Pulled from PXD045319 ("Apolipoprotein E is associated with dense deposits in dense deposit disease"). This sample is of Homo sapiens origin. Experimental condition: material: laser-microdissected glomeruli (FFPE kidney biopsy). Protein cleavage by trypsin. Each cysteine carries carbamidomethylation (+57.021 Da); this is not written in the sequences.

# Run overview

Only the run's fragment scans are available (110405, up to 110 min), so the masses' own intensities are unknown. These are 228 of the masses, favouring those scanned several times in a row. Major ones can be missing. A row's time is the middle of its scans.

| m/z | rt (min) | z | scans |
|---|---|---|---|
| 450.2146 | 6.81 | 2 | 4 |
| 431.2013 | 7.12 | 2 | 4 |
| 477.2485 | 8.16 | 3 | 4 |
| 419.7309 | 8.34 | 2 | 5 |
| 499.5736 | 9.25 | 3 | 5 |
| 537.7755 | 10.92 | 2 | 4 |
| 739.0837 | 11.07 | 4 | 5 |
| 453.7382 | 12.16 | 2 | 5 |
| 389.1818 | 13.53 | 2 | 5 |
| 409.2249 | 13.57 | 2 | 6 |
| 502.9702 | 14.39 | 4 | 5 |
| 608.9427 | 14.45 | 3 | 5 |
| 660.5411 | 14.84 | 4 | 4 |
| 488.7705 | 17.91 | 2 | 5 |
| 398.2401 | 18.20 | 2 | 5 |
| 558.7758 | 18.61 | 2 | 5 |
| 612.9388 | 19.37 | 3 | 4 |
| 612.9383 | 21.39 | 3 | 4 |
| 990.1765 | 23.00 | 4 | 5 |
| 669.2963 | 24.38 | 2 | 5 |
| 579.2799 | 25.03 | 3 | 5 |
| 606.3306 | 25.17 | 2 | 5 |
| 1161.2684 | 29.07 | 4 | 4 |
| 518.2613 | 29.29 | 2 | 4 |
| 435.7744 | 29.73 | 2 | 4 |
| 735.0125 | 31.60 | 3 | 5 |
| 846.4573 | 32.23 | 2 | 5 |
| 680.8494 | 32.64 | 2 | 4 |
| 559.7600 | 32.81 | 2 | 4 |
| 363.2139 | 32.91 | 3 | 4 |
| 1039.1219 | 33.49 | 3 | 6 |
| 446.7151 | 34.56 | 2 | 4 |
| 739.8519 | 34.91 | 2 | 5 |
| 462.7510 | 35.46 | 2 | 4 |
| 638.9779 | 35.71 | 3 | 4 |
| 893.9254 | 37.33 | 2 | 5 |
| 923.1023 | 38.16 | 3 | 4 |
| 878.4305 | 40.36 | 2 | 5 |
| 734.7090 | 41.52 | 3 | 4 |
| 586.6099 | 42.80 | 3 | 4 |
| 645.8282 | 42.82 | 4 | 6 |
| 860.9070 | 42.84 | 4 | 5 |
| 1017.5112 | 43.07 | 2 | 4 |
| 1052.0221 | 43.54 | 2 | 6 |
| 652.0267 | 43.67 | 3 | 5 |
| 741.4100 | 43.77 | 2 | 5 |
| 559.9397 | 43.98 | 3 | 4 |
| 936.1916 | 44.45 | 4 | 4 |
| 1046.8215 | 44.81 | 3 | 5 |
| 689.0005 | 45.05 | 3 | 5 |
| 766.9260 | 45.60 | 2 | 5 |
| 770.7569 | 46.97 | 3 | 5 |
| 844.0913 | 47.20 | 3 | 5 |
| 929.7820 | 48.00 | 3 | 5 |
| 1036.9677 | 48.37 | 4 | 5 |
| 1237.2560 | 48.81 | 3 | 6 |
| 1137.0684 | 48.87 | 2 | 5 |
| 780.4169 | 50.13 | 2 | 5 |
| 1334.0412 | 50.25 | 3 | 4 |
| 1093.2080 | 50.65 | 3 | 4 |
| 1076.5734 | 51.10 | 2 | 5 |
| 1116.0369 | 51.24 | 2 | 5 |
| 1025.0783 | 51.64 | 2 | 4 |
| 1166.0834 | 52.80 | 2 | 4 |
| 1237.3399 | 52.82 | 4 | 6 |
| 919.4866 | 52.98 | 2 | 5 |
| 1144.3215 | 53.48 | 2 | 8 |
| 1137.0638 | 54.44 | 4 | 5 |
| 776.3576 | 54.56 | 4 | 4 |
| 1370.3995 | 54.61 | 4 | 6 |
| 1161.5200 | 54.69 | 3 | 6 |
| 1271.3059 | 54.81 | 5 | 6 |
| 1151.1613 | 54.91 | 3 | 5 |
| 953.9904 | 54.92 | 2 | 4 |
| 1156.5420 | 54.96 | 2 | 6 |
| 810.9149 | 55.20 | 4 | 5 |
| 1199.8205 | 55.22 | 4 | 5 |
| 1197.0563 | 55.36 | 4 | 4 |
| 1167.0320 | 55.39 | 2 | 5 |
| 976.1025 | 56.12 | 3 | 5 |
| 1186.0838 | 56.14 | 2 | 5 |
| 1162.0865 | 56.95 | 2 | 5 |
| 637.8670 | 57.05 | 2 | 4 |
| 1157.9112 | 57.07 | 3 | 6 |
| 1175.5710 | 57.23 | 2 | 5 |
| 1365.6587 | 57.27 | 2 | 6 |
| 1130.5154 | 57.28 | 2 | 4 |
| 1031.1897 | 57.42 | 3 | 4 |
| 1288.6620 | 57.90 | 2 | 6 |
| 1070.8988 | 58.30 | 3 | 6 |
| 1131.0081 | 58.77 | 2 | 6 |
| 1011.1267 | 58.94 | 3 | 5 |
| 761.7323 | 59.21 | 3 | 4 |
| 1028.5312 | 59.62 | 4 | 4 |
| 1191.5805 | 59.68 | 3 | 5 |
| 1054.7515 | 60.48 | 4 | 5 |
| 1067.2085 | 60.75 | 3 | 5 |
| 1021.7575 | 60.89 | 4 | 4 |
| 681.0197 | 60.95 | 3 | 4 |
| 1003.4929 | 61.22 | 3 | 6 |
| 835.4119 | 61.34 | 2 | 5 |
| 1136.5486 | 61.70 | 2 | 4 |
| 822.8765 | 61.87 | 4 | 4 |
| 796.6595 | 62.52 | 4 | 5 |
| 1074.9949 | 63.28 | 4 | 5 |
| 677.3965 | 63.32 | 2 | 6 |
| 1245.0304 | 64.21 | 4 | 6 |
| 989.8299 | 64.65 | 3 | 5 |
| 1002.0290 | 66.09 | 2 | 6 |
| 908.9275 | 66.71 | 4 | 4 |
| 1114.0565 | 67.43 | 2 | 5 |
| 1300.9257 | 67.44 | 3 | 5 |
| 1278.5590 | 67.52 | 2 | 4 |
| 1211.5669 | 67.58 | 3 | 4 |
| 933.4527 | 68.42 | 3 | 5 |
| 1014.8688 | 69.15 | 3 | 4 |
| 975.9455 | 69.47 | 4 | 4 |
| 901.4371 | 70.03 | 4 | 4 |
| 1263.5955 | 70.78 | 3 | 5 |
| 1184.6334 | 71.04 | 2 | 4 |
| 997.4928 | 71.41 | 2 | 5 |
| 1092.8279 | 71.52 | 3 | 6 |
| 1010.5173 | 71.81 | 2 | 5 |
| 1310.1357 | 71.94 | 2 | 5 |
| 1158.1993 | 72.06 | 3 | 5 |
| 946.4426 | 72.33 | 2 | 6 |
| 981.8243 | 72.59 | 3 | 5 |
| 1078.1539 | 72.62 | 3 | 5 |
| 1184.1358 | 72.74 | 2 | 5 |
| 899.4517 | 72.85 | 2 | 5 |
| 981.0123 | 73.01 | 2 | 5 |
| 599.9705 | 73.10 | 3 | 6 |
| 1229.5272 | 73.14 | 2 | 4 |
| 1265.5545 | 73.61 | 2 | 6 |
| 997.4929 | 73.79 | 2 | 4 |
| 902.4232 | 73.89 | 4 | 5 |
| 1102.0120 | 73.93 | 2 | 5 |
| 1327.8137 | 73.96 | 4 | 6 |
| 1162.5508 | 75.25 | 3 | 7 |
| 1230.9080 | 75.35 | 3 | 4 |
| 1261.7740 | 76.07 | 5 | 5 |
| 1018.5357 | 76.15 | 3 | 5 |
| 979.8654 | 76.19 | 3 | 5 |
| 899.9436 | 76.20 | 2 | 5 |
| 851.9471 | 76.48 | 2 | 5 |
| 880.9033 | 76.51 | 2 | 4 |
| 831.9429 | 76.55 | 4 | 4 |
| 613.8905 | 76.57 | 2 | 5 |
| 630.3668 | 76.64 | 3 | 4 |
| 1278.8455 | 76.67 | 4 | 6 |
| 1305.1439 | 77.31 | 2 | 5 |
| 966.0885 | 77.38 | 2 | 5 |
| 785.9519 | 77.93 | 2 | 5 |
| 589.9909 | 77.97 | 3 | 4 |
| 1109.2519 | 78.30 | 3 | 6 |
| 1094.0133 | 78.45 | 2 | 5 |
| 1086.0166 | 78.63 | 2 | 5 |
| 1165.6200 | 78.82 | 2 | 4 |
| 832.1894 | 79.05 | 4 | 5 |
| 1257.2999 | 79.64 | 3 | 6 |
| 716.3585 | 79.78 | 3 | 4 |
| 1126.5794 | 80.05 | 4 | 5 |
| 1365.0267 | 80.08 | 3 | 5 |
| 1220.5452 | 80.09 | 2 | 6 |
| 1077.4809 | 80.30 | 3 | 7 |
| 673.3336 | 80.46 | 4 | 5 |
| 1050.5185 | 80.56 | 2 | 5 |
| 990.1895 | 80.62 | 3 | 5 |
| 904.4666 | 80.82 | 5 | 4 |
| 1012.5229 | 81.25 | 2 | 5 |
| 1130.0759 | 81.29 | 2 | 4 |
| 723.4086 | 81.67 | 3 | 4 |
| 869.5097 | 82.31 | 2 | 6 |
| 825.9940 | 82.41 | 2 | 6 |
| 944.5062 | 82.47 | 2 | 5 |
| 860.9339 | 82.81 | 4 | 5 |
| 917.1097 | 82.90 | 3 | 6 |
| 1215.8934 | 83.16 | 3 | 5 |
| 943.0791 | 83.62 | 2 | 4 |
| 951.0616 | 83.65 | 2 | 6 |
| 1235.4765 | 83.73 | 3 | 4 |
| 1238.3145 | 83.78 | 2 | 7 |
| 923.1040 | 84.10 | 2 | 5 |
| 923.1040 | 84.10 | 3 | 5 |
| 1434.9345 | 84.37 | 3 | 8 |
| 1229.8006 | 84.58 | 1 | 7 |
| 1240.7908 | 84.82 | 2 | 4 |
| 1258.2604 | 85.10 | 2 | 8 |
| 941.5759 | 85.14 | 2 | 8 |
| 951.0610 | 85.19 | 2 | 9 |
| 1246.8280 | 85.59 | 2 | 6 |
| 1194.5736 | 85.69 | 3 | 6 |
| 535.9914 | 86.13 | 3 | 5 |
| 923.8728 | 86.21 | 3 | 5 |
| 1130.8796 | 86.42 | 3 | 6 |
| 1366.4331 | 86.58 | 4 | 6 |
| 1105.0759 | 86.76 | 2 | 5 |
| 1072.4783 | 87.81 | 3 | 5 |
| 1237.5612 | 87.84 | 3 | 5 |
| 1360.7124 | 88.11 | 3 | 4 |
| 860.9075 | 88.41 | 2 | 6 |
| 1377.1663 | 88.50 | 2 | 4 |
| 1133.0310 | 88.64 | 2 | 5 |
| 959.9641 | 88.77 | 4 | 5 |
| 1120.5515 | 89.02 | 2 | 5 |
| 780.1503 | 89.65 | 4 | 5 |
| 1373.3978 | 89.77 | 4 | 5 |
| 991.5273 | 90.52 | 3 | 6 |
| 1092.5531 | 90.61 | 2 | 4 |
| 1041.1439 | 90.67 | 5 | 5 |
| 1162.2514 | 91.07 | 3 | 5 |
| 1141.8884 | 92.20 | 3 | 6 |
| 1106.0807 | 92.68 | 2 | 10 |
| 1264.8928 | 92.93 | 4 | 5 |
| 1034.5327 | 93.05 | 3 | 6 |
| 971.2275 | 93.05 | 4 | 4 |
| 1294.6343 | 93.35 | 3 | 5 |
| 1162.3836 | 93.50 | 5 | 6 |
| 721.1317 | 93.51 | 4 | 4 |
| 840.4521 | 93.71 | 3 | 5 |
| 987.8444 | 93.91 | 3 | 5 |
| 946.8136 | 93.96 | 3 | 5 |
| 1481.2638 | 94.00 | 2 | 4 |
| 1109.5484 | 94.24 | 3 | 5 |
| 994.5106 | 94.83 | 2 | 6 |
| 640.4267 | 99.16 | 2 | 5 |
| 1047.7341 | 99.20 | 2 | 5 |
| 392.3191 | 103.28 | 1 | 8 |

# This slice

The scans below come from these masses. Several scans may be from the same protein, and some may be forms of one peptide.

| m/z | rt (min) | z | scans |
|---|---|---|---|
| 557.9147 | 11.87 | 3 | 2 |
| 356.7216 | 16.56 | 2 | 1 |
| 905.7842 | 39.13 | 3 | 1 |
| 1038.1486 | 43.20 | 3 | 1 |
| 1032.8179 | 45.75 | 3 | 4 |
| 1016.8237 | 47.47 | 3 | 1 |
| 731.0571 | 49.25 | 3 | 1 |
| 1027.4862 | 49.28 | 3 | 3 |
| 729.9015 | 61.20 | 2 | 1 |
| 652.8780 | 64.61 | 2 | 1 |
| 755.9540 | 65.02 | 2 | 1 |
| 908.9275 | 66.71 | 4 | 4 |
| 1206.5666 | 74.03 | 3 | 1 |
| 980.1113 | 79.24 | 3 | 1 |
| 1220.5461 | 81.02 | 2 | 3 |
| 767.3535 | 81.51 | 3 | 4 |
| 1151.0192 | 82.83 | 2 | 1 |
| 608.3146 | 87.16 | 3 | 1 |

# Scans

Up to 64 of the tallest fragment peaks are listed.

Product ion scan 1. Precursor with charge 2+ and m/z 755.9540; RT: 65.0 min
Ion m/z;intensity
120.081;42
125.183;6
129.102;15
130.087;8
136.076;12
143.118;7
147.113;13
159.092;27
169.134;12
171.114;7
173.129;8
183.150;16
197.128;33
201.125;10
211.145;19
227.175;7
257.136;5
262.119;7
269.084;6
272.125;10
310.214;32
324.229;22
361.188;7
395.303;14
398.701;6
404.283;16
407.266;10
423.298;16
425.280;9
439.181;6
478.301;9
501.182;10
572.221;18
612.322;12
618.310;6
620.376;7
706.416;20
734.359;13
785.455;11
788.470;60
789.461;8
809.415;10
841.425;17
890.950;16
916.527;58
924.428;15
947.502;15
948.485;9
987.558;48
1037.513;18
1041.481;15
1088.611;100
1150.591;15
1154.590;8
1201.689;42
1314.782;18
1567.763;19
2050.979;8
Peak labels: 147.113 [y1 +K]; 620.376 [y6]; 788.470 [y8 +PA]; 916.527 [y10 +GA]; 987.558 [y11 +A]; 1088.611 [y12 +T]; 1201.689 [y13 +L]; 1314.782 [y14 +L]; 706.416 [y15++ +P]; 197.128 [b2 +VP]; 310.214 [b3 +L]; 423.298 [b4 +L]; 129.102 [y1-H2O]; 130.087 [y1-NH3]; 169.134 [a2]; 395.303 [a4]; 143.118 [LG-CO internal]; 171.114 [LG internal]; 183.150 [PL-CO internal]; 211.145 [PL internal]; 227.175 [LL internal]; 324.229 [PLL internal]; 425.280 [PLLT internal]; 120.081 [imm. F]
Top candidate: VPLLTAGAPALGFGVK (99%)
Likely interfering peptide: GGFVLLDGETFEVK, 2+, precursor 755.89. Ions: 262.119 [b3]; 361.188 [b4]; 924.428 [y8]; 1037.513 [y9]

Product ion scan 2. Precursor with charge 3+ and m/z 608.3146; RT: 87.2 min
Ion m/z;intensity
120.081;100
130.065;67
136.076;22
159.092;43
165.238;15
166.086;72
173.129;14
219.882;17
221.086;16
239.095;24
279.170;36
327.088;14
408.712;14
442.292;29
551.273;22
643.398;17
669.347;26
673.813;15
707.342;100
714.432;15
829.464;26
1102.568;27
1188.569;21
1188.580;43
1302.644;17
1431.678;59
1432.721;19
Peak labels: 166.086 [y1 +F]; 279.170 [y2 +L]; 669.347 [b5]; 408.712 [b6++ +F]; 551.273 [b9++ +LGD]; 1188.580 [b10 +S]; 1431.678 [b12 +WG]; 707.342 [b12-H2O++]; 120.081 [imm. F]; 159.092 [imm. W]
Top candidate: IRFHDFLGDSWGILF (99%)

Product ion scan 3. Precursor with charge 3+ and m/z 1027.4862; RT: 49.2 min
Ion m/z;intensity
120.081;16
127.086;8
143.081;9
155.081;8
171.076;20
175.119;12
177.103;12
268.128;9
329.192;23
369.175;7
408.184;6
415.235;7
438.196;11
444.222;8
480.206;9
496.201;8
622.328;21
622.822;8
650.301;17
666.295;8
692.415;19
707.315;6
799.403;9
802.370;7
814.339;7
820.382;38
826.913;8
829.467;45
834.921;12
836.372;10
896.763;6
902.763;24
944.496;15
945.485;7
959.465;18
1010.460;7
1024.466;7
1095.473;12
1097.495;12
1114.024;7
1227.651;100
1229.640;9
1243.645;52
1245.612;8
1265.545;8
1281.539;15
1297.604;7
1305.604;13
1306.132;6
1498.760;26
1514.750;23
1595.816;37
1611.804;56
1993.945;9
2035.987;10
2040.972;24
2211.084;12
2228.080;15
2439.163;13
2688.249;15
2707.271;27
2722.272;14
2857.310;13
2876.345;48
Peak labels: 175.119 [y1 +R]; 692.415 [y6]; 829.467 [y7 +H]; 415.235 [y7++]; 944.496 [y8 +D]; 1243.645 [y11 +P(ox)SV]; 622.328 [y11++]; 1514.750 [y14 +P(ox)GT]; 1611.804 [y15 +P]; 834.921 [y16++ +G]; 1114.024 [y22++]; 2439.163 [y24 +PD]; 2722.272 [y27 +P(ox)P(ox)G]; 2876.345 [y29 +PG]; 1024.466 [b11]; 836.372 [b9-H2O]; 2688.249 [b28-H2O]; 177.103 [a2]; 268.128 [PGP(ox) internal]; 369.175 [PP(ox)GT internal]; 438.196 [PGP(ox)P(ox)G internal]; 496.201 [P(ox)P(ox)GPD internal]; 120.081 [imm. F]
Top candidate: GFPGP(ox)P(ox)GPDGLP(ox)GSMGPP(ox)GTP(ox)SVDHGFLVTR (20%) / GFPGPP(ox)GP(ox)DGLP(ox)GSMGPP(ox)GTP(ox)SVDHGFLVTR (5%) / GFP(ox)GPP(ox)GP(ox)DGLPGSMGPP(ox)GTP(ox)SVDHGFLVTR (5%)

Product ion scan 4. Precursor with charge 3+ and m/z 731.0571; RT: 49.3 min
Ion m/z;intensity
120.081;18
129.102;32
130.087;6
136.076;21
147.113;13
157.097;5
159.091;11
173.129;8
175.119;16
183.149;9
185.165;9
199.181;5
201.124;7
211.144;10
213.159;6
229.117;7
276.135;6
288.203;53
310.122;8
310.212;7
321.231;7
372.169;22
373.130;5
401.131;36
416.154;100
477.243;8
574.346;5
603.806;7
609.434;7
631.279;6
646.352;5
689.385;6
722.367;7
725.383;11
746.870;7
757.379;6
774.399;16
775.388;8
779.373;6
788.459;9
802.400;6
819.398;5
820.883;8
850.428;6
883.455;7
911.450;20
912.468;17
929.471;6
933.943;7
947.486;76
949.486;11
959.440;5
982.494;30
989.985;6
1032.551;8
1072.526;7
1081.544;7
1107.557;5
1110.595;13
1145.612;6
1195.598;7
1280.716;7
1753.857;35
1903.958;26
Peak labels: 175.119 [y1 +R]; 288.203 [y2 +L]; 774.399 [y6]; 911.450 [y7 +H]; 982.494 [y8 +A]; 1081.544 [y9 +V]; 1195.598 [y10 +N]; 820.883 [y14++]; 1753.857 [y15 +L]; 883.455 [b8]; 1110.595 [b10 +LN]; 1280.716 [b12 +VA]; 1903.958 [b17]; 757.379 [y6-NH3]; 321.231 [b3-H2O]; 211.144 [b4-NH3++]; 725.383 [prec-NH3+++]; 310.212 [PLV internal]
Top candidate: KPLVLCGDLNVAHEEIDLR (99%)

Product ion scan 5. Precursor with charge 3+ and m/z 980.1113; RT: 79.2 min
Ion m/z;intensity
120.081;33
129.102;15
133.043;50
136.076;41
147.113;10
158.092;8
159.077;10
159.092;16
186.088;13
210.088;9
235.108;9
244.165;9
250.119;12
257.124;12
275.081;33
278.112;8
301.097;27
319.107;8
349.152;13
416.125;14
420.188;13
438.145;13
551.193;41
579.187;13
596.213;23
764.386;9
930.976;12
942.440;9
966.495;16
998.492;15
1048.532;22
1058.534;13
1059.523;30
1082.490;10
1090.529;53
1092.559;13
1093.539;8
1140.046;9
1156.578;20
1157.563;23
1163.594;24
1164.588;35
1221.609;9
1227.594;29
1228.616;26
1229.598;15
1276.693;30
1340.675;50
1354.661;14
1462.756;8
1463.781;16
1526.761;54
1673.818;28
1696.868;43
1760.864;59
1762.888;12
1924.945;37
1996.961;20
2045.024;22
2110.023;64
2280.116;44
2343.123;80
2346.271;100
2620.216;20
Peak labels: 147.113 [y1 +K]; 942.440 [y7]; 1156.578 [y9 +TI]; 1227.594 [y10 +A]; 1340.675 [y11 +L]; 1526.761 [y12 +W]; 1673.818 [y13 +F]; 1760.864 [y14 +S]; 1090.529 [y18++]; 2343.123 [y19 +Y]; 2620.216 [y21 +NY]; 159.077 [b2 +GT]; 319.107 [b3 +C]; 596.213 [b5 +NY]; 129.102 [y1-H2O]; 1276.693 [y11-CH4SO]; 1696.868 [y14-CH4SO]; 2045.024 [y17-CH4SO]; 1058.534 [y18-CH4SO++]; 301.097 [b3-H2O]; 416.125 [b4-NH3]; 579.187 [b5-NH3]; 257.124 [ANA internal]; 349.152 [YAN internal]; 420.188 [YANA internal]; 438.145 [CNY internal]; 120.081 [imm. F]; 133.043 [imm. C(cam)]; 136.076 [imm. Y]; 159.092 [imm. W]
Top candidate: GTCNYYANAYSFWLATIERSEM(ox)FK (99%)

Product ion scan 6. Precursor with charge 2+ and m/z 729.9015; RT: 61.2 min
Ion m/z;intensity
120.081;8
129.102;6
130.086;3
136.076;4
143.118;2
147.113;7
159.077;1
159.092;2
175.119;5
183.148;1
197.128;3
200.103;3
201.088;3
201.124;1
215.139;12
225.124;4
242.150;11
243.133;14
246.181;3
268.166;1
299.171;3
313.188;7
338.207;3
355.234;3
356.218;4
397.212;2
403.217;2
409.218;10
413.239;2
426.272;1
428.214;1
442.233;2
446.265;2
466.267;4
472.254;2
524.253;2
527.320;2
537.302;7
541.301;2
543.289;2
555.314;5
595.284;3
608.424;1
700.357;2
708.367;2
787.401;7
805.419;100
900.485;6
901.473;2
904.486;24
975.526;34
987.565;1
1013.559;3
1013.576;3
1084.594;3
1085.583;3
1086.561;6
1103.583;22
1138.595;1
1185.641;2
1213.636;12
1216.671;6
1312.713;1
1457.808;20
Peak labels: 175.119 [y1 +R]; 409.218 [y3 +SF]; 595.284 [y5 +AD]; 708.367 [y6 +L]; 805.419 [y7 +P]; 403.217 [y7++]; 904.486 [y8 +V]; 975.526 [y9 +A]; 1103.583 [y10 +Q]; 1216.671 [y11 +L]; 243.133 [b2 +EL]; 356.218 [b3 +L]; 555.314 [b5 +QA]; 787.401 [y7-H2O]; 1085.583 [y10-H2O]; 1086.561 [y10-NH3]; 543.289 [y10-H2O++]; 225.124 [b2-H2O]; 338.207 [b3-H2O]; 466.267 [b4-H2O]; 537.302 [b5-H2O]; 215.139 [a2]; 527.320 [a5]; 197.128 [VP internal]; 200.103 [QA internal]; 242.150 [LQ internal]; 268.166 [AVP internal]; 299.171 [QAV internal]; 313.188 [LQA internal]; 355.234 [LLQ internal]; 426.272 [LLQA internal]; 120.081 [imm. F]
Top candidate: ELLQAVPLADSFR (99%)

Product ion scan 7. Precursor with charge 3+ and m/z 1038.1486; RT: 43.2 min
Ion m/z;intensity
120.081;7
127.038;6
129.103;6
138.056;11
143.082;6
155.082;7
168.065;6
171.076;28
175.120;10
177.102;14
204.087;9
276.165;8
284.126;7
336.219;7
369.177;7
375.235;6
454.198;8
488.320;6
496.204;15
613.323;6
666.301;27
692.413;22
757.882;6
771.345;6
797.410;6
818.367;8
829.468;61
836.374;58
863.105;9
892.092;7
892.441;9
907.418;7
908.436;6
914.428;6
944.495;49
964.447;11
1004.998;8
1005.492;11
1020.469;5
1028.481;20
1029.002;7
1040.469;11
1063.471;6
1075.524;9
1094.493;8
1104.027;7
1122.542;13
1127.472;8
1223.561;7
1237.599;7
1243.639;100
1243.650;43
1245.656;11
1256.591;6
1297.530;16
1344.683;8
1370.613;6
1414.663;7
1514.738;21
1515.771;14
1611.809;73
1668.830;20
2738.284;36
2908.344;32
Peak labels: 175.120 [y1 +R]; 276.165 [y2 +T]; 375.235 [y3 +V]; 488.320 [y4 +L]; 692.413 [y6 +GF]; 829.468 [y7 +H]; 944.495 [y8 +D]; 1243.639 [y11 +P(ox)SV]; 1344.683 [y12 +T]; 757.882 [y14++ +P(ox)G]; 1611.809 [y15 +P]; 1668.830 [y16 +G]; 908.436 [y17++ +M(ox)]; 1256.591 [y25++]; 2738.284 [y27 +P(ox)P(ox)]; 2908.344 [y29 +P(ox)G]; 1040.469 [b11]; 613.323 [y11-H2O++]; 797.410 [y15-H2O++]; 1028.481 [y20-NH3++]; 177.102 [a2]; 143.082 [P(ox)G-CO internal]; 155.082 [GP internal]; 171.076 [P(ox)G internal]; 284.126 [P(ox)GP(ox) internal]; 369.177 [PP(ox)GT internal]; 496.204 [P(ox)P(ox)GPD internal]; 120.081 [imm. F]
Top candidate: GFP(ox)GP(ox)P(ox)GPDGLP(ox)GSM(ox)GPP(ox)GTP(ox)SVDHGFLVTR (60%) / GFP(ox)GPP(ox)GP(ox)DGLP(ox)GSM(ox)GPP(ox)GTP(ox)SVDHGFLVTR (5%)

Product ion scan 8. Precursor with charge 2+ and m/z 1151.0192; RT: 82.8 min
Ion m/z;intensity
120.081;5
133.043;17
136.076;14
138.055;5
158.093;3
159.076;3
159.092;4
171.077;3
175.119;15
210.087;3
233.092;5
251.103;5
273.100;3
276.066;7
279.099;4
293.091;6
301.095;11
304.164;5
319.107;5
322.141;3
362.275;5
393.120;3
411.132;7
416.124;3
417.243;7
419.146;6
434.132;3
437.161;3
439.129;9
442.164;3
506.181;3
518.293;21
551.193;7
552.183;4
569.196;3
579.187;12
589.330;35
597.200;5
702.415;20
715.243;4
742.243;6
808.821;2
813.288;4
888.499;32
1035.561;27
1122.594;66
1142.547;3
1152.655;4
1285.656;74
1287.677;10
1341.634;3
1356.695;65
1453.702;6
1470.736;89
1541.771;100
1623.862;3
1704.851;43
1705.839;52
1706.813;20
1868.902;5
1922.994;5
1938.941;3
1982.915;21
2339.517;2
Against scan 5, this peptide measures about 637.29 Da lighter. Recurring here: scan 5's b2 and b3. Shifted by that mass: that scan's y21 to 1982.915 (y16 here).
Peak labels: 175.119 [y1 +R]; 304.164 [y2 +E]; 417.243 [y3 +I]; 518.293 [y4 +T]; 589.330 [y5 +A]; 702.415 [y6 +L]; 888.499 [y7 +W]; 1035.561 [y8 +F]; 1122.594 [y9 +S]; 1285.656 [y10 +Y]; 1356.695 [y11 +A]; 1470.736 [y12 +N]; 1541.771 [y13 +A]; 1704.851 [y14 +Y]; 1982.915 [y16 +N(deam)Y]; 159.076 [b2 +GT]; 319.107 [b3 +C]; 434.132 [b4 +N(deam)]; 597.200 [b5 +Y]; 158.093 [y1-NH3]; 1453.702 [y12-NH3]; 301.095 [b3-H2O]; 416.124 [b4-H2O]; 579.187 [b5-H2O]; 742.243 [b6-H2O]; 813.288 [b7-H2O]; 233.092 [YS-H2O internal]; 251.103 [YS internal]; 276.066 [CN(deam) internal]; 279.099 [N(deam)Y internal]; 322.141 [AYS internal]; 439.129 [CN(deam)Y internal]; 442.164 [N(deam)YY internal]; 120.081 [imm. F]; 133.043 [imm. C(cam)]; 136.076 [imm. Y]; 159.092 [imm. W]
Top candidate: GTCN(deam)YYANAYSFWLATIER (99%)

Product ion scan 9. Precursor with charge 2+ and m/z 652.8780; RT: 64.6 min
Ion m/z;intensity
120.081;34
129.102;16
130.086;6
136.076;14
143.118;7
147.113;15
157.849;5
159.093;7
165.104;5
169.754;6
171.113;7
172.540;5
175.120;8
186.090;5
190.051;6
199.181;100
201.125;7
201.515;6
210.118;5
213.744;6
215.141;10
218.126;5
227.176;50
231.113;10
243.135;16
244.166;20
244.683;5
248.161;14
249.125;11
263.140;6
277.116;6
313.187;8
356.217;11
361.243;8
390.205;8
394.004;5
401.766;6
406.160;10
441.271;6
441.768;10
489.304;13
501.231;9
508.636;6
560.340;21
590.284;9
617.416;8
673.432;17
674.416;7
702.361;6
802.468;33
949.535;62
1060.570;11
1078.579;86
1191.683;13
Peak labels: 147.113 [y1 +K]; 248.161 [y2 +T]; 361.243 [y3 +L]; 489.304 [y4 +Q]; 560.340 [y5 +A]; 673.432 [y6 +L]; 802.468 [y7 +E]; 949.535 [y8 +F]; 1078.579 [y9 +E]; 227.176 [b2 +LL]; 356.217 [b3 +E]; 129.102 [y1-H2O]; 130.086 [y1-NH3]; 1060.570 [y9-H2O]; 199.181 [a2]; 215.141 [LT internal]; 243.135 [LE internal]; 249.125 [EF-CO internal]; 277.116 [EF internal]; 313.187 [LAQ internal]; 390.205 [LEF internal]; 406.160 [EFE internal]; 120.081 [imm. F]
Top candidate: LLEFELAQLTK (99%)

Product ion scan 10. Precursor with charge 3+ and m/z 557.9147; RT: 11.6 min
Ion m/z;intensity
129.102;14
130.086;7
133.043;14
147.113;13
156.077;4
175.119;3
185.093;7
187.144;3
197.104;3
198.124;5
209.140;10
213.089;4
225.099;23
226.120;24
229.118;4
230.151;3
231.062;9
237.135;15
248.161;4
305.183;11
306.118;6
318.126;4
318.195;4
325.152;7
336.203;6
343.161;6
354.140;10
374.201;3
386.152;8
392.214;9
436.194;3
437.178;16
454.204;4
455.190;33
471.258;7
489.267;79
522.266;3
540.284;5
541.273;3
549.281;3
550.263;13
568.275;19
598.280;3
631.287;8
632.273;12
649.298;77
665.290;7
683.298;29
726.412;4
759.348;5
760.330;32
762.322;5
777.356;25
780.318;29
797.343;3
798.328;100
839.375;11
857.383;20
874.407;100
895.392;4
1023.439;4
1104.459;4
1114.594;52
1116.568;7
Peak labels: 147.113 [y1 +K]; 248.161 [y2 +T]; 305.183 [y3 +G]; 392.214 [y4 +S]; 489.267 [y5 +P]; 649.298 [y6 +C]; 325.152 [y6++]; 777.356 [y7 +Q]; 874.407 [y8 +P]; 1104.459 [y10 +DD]; 225.099 [b2 +HS]; 354.140 [b3 +Q(deam)]; 455.190 [b4 +T]; 568.275 [b5 +I]; 683.298 [b6 +D]; 798.328 [b7 +D]; 895.392 [b8 +P]; 1023.439 [b9 +Q]; 129.102 [y1-H2O]; 130.086 [y1-NH3]; 230.151 [y2-H2O]; 374.201 [y4-H2O]; 471.258 [y5-H2O]; 631.287 [y6-H2O]; 632.273 [y6-NH3]; 759.348 [y7-H2O]; 760.330 [y7-NH3]; 857.383 [y8-NH3]; 437.178 [b4-H2O]; 550.263 [b5-H2O]; 665.290 [b6-H2O]; 780.318 [b7-H2O]; 197.104 [a2]; 185.093 [PS internal]; 198.124 [PQ-CO internal]; 213.089 [DP internal]; 226.120 [PQ internal]; 229.118 [ID internal]; 231.062 [DD internal]; 343.161 [PSGT internal]; 386.152 [PQC internal]; 133.043 [imm. C(cam)]
Top candidate: HSQ(deam)TIDDPQCPSGTK (99%)

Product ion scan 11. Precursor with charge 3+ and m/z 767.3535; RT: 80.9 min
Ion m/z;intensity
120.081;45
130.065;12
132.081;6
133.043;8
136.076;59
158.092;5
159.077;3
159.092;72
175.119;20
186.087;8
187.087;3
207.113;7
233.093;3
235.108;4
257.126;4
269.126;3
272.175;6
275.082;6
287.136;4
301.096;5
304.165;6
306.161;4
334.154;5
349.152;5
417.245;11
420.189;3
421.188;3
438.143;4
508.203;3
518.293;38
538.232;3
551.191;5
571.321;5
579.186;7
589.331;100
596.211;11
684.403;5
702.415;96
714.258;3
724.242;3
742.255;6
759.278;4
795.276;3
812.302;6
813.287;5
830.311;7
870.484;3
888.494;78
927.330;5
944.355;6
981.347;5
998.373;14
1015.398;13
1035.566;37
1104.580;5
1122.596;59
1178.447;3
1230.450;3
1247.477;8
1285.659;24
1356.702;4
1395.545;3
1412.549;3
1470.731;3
Relative to scan 8, this peptide measures about 0.99 Da lighter. The peaks in common include that scan's y5, y6, y7, y8, y9, y10, y11 and y12. Moved by the same mass: scan 8's b5 to 596.211.
Peak labels: 175.119 [y1 +R]; 304.165 [y2 +E]; 417.245 [y3 +I]; 518.293 [y4 +T]; 589.331 [y5 +A]; 702.415 [y6 +L]; 888.494 [y7 +W]; 1035.566 [y8 +F]; 1122.596 [y9 +S]; 1285.659 [y10 +Y]; 1356.702 [y11 +A]; 1470.731 [y12 +N]; 159.077 [b2 +GT]; 596.211 [b5 +CNY]; 759.278 [b6 +Y]; 830.311 [b7 +A]; 944.355 [b8 +N]; 1015.398 [b9 +A]; 1178.447 [b10 +Y]; 1412.549 [b12 +SF]; 158.092 [y1-NH3]; 287.136 [y2-NH3]; 571.321 [y5-H2O]; 684.403 [y6-H2O]; 870.484 [y7-H2O]; 1104.580 [y9-H2O]; 301.096 [b3-H2O]; 579.186 [b5-NH3]; 742.255 [b6-NH3]; 812.302 [b7-H2O]; 813.287 [b7-NH3]; 927.330 [b8-NH3]; 998.373 [b9-NH3]; 1247.477 [b11-H2O]; 1395.545 [b12-NH3]; 186.087 [AN internal]; 207.113 [YA-CO internal]; 235.108 [YA internal]; 257.126 [ANA internal]; 275.082 [CN internal]; 306.161 [FW-CO internal]; 334.154 [FW internal]; 349.152 [YAN internal]; 420.189 [YANA internal]; 421.188 [SFW internal]; 438.143 [CNY internal]; 120.081 [imm. F]; 133.043 [imm. C(cam)]; 136.076 [imm. Y]; 159.092 [imm. W]
Top candidate: GTCNYYANAYSFWLATIER (99%)

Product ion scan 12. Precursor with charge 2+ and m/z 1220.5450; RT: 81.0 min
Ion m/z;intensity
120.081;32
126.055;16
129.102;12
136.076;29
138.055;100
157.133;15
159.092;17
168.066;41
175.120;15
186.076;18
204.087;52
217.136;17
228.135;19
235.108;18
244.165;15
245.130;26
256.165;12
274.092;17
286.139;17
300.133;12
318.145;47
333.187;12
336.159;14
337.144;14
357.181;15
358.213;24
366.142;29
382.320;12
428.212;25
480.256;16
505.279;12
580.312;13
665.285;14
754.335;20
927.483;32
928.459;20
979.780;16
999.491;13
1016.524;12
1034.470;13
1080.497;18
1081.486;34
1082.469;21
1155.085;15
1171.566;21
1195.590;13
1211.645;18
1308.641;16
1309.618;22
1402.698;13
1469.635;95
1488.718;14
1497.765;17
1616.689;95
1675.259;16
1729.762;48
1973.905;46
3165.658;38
Peak labels: 175.120 [y1 +R]; 333.187 [y3 +AS]; 480.256 [y4 +F]; 754.335 [y6 +CN]; 1082.469 [y9 +NN(deam)V]; 1309.618 [y11 +NI]; 1469.635 [y12 +C]; 1616.689 [y13 +F]; 1729.762 [y14 +L]; 1973.905 [y16 +PF]; 235.108 [b2 +FS]; 336.159 [b3 +T]; 318.145 [b3-H2O]; 358.213 [PFL internal]; 505.279 [PFLF internal]; 120.081 [imm. F]
Top candidate: FSTMPFLFCNINN(deam)VCNFASR (40%) / FSTMPFLFCN(deam)INNVCNFASR (30%) / FSTMPFLFCNIN(deam)NVCNFASR (25%)

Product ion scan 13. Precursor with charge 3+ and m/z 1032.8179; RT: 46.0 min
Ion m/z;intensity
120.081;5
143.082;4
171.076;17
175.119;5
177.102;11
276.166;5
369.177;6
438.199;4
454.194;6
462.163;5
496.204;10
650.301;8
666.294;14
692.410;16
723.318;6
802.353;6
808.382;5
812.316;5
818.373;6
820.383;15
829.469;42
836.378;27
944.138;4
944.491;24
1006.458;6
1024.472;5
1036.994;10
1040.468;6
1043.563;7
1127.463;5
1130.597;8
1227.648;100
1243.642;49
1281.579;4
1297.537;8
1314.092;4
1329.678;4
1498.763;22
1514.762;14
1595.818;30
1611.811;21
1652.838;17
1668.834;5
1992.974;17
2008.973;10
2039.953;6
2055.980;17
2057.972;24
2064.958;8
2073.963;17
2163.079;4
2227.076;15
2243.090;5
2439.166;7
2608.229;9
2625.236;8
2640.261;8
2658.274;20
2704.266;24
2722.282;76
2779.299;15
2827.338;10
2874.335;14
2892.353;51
Peak labels: 175.119 [y1 +R]; 276.166 [y2 +T]; 692.410 [y6]; 829.469 [y7 +H]; 944.491 [y8 +D]; 1043.563 [y9 +V]; 1130.597 [y10 +S]; 1227.648 [y11 +P]; 1498.763 [y14 +P(ox)GT]; 1611.811 [y15 +P(ox)]; 1668.834 [y16 +G]; 1036.994 [y20++]; 2243.090 [y22 +GL]; 2625.236 [y26]; 2722.282 [y27 +P]; 2779.299 [y28 +G]; 2892.353 [y29 +P(ox)]; 1024.472 [b11]; 1281.579 [b14 +P(ox)GS]; 2008.973 [y20-CH4SO]; 2658.274 [y27-CH4SO]; 2704.266 [y27-H2O]; 2874.335 [y29-H2O]; 1006.458 [b11-H2O]; 177.102 [a2]; 143.082 [P(ox)G-CO internal]; 171.076 [P(ox)G internal]; 369.177 [P(ox)GTP internal]; 438.199 [P(ox)GPP(ox)G internal]; 462.163 [P(ox)GSM(ox)G internal]; 120.081 [imm. F]
Top candidate: GFP(ox)GPP(ox)GPDGLP(ox)GSM(ox)GP(ox)P(ox)GTPSVDHGFLVTR (65%)

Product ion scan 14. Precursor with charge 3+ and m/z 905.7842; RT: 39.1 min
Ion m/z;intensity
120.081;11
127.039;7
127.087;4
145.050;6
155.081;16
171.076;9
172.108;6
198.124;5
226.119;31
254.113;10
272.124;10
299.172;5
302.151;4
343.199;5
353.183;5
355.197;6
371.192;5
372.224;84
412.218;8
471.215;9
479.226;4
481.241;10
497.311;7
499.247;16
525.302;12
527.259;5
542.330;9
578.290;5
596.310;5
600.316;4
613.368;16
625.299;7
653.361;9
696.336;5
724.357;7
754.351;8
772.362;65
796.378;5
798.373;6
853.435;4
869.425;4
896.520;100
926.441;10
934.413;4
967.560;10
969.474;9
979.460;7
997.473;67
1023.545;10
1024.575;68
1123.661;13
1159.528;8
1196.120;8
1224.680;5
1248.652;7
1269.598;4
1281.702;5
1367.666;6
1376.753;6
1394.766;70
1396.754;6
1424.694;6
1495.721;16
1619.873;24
Peak labels: 969.474 [y9]; 724.357 [y13++]; 120.081 [imm. F]
Top candidate: VFLYEMLVGDTPFYADSLVGTYSK (55%)

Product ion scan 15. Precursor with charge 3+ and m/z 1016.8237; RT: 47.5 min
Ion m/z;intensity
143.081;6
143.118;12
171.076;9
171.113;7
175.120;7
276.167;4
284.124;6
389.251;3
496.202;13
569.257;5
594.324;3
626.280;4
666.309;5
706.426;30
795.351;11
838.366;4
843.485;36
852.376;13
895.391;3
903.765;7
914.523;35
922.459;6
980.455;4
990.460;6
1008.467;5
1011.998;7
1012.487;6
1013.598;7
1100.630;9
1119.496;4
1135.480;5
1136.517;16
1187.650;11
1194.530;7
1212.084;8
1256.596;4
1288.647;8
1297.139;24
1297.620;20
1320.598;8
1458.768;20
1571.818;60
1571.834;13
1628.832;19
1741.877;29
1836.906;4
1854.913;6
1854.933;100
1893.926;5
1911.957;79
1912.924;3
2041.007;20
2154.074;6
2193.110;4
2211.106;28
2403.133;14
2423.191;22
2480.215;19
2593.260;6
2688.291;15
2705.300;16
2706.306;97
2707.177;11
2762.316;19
Peak labels: none
Top candidate: unidentified

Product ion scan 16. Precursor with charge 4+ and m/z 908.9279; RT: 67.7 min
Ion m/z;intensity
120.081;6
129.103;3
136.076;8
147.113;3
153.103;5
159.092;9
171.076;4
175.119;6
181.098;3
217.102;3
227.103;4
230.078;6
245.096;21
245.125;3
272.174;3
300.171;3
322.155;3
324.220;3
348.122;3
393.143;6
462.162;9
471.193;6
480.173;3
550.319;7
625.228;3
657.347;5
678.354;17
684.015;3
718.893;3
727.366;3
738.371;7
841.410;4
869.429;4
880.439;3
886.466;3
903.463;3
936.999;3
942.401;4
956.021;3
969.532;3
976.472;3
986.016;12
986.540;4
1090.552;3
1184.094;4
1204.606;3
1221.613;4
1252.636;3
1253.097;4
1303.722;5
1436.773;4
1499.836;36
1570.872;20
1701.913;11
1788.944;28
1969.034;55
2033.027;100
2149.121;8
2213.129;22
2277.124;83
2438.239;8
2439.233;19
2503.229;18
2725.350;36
Peak labels: 175.119 [y1 +R]; 1499.836 [y13]; 1570.872 [y14 +A]; 1701.913 [y15 +M]; 1788.944 [y16 +S]; 2033.027 [y18 +PM(ox)]; 678.354 [y18+++]; 727.366 [y19+++ +M(ox)]; 2277.124 [y20 +P]; 2503.229 [y22 +PE]; 230.078 [b2 +ND]; 393.143 [b3 +Y]; 480.173 [b4 +S]; 942.401 [b7 +YWL]; 245.125 [y2-NH3]; 886.466 [y16-NH3++]; 1969.034 [y18-CH4SO]; 2213.129 [y20-CH4SO]; 2439.233 [y22-CH4SO]; 462.162 [b4-H2O]; 625.228 [b5-H2O]; 217.102 [PM(ox)-CO internal]; 227.103 [PE internal]; 245.096 [PM(ox) internal]; 272.174 [WL-CO internal]; 300.171 [WL internal]; 471.193 [PEPM(ox) internal]; 120.081 [imm. F]; 136.076 [imm. Y]; 159.092 [imm. W]
Top candidate: NDYSYWLSTPEPM(ox)PM(ox)SMAPITGENIRPFISR (70%) / NDYSYWLSTPEPM(ox)PMSM(ox)APITGENIRPFISR (10%) / NDYSYWLSTPEPMPM(ox)SM(ox)APITGENIRPFISR (5%)

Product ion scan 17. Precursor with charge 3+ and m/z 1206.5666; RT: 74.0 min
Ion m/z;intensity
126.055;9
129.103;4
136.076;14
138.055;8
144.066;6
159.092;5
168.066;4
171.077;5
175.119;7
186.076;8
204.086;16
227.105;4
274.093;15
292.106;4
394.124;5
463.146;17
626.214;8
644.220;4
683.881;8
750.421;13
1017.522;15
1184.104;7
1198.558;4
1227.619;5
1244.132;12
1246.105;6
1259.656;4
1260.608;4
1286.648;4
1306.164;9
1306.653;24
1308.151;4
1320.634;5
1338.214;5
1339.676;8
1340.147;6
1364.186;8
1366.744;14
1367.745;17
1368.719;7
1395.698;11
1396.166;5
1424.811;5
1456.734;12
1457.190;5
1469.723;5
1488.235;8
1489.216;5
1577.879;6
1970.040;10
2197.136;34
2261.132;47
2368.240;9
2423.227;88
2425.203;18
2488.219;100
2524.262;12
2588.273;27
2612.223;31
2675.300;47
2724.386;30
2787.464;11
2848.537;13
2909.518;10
Peak labels: 175.119 [y1 +R]; 750.421 [y13++]; 2261.132 [y20]; 2588.273 [y23 +TPE]; 2675.300 [y24 +S]; 394.124 [b3 +N(deam)DY]; 644.220 [b5 +SY]; 2197.136 [y20-CH4SO]; 2423.227 [y22-CH4SO]; 2524.262 [y23-CH4SO]; 2724.386 [y25-CH4SO]; 463.146 [b4-H2O]; 626.214 [b5-H2O]; 136.076 [imm. Y]; 159.092 [imm. W]
Top candidate: N(deam)DYSYWLSTPEPMPMSM(ox)APITGENIRPFISR (25%) / N(deam)DYSYWLSTPEPMPM(ox)SMAPITGENIRPFISR (25%) / N(deam)DYSYWLSTPEPM(ox)PMSMAPITGENIRPFISR (15%) / N(deam)DYSYWLSTPEP(ox)MPMSMAPITGENIRPFISR (10%)

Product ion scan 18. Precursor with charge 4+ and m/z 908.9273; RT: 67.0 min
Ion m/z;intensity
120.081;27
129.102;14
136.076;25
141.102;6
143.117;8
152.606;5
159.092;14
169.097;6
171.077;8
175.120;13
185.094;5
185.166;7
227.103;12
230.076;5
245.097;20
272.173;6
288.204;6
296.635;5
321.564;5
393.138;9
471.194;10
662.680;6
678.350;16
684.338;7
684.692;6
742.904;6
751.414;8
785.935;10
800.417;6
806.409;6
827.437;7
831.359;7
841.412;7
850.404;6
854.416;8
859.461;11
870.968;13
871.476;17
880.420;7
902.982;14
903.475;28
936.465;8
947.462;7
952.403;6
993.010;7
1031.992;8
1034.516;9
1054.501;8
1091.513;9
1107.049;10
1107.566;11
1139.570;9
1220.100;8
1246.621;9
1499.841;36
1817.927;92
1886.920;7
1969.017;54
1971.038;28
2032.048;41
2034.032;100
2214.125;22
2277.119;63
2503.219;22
Peak labels: 175.120 [y1 +R]; 1499.841 [y13]; 785.935 [y14++ +A]; 859.461 [y15++ +M(ox)]; 902.982 [y16++ +S]; 2277.119 [y20]; 2503.219 [y22 +PE]; 880.420 [y30++++]; 230.076 [b2 +ND]; 393.138 [b3 +Y]; 120.081 [imm. F]; 136.076 [imm. Y]; 159.092 [imm. W]
Top candidate: NDYSYWLSTPEPMPM(ox)SM(ox)APITGENIRPFISR (55%) / NDYSYWLSTPEPM(ox)PMSM(ox)APITGENIRPFISR (35%)

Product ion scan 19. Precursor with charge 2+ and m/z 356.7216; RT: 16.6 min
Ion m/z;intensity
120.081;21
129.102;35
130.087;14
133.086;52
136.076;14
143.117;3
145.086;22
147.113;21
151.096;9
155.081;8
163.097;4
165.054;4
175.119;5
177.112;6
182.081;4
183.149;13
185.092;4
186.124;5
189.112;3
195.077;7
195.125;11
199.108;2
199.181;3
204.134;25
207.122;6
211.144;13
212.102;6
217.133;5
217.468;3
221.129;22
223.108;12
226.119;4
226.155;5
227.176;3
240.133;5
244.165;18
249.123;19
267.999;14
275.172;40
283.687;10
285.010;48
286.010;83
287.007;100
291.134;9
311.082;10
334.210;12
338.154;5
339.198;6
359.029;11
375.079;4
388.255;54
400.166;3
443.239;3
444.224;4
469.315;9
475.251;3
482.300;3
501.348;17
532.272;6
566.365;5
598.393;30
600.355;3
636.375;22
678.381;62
Peak labels: 147.113 [y1 +K]; 204.134 [y2 +G]; 275.172 [y3 +A]; 388.255 [y4 +I]; 598.393 [y6 +PL]; 212.102 [b2 +NP]; 129.102 [y1-H2O]; 130.087 [y1-NH3]; 186.124 [y2-H2O]; 195.077 [b2-NH3]
Top candidate: NPLIAGK (99%)

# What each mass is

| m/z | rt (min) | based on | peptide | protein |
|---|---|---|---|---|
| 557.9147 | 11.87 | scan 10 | HSQ(deam)TIDDPQCPSGTK | COL4A1 |
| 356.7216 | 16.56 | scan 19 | NPLIAGK | SNRPD2 |
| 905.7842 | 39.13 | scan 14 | VFLYEMLVGDTPFYADSLVGTYSK (uncertain) | ROCK1 (or a close relative), if the peptide is right |
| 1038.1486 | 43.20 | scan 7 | GFP(ox)GP(ox)P(ox)GPDGLP(ox)GSM(ox)GPP(ox)GTP(ox)SVDHGFLVTR (uncertain) | COL4A1, if the peptide is right |
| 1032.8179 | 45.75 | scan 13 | GFP(ox)GPP(ox)GPDGLP(ox)GSM(ox)GP(ox)P(ox)GTPSVDHGFLVTR (uncertain) | COL4A1, if the peptide is right |
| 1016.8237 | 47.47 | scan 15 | unlabelled | - |
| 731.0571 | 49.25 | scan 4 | KPLVLCGDLNVAHEEIDLR | APEX1 |
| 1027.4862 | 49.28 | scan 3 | GFPGP(ox)P(ox)GPDGLP(ox)GSMGPP(ox)GTP(ox)SVDHGFLVTR (only a guess) | COL4A1, if the peptide is right |
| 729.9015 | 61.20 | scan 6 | ELLQAVPLADSFR | APEX1 |
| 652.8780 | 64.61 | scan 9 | LLEFELAQLTK | ROCK1 |
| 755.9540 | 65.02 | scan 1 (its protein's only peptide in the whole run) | VPLLTAGAPALGFGVK | NPR1 (rests on one peptide) |
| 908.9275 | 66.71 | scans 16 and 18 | NDYSYWLSTPEPM(ox)PM(ox)SMAPITGENIRPFISR (site uncertain) | COL4A1 |
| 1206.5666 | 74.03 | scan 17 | N(deam)DYSYWLSTPEPMPMSM(ox)APITGENIRPFISR (only a guess) | COL4A1, if the peptide is right |
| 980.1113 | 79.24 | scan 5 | GTCNYYANAYSFWLATIERSEM(ox)FK | COL4A1 |
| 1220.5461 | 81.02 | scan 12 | FSTMPFLFCNINN(deam)VCNFASR (site uncertain) | COL4A1 |
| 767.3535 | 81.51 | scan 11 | GTCNYYANAYSFWLATIER | COL4A1 |
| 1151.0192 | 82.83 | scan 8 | GTCN(deam)YYANAYSFWLATIER | COL4A1 |
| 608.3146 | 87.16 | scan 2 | IRFHDFLGDSWGILF | PRDX6 |

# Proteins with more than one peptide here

- Scans 4 and 6: 2 peptides of DNA repair nuclease/redox regulator APEX1 (APEX1, P27695). These scans cover residues 203-221 and 242-254 of its 318 residues.
- Scans 5, 8, 10, 11, 12, 16 and 18: 5 peptides of Collagen alpha-1(IV) chain (COL4A1, P02462). These scans cover residues 1451-1465, 1497-1547 and 1620-1643 of its 1669 residues. Scans 3, 7, 13 and 17 may belong here too.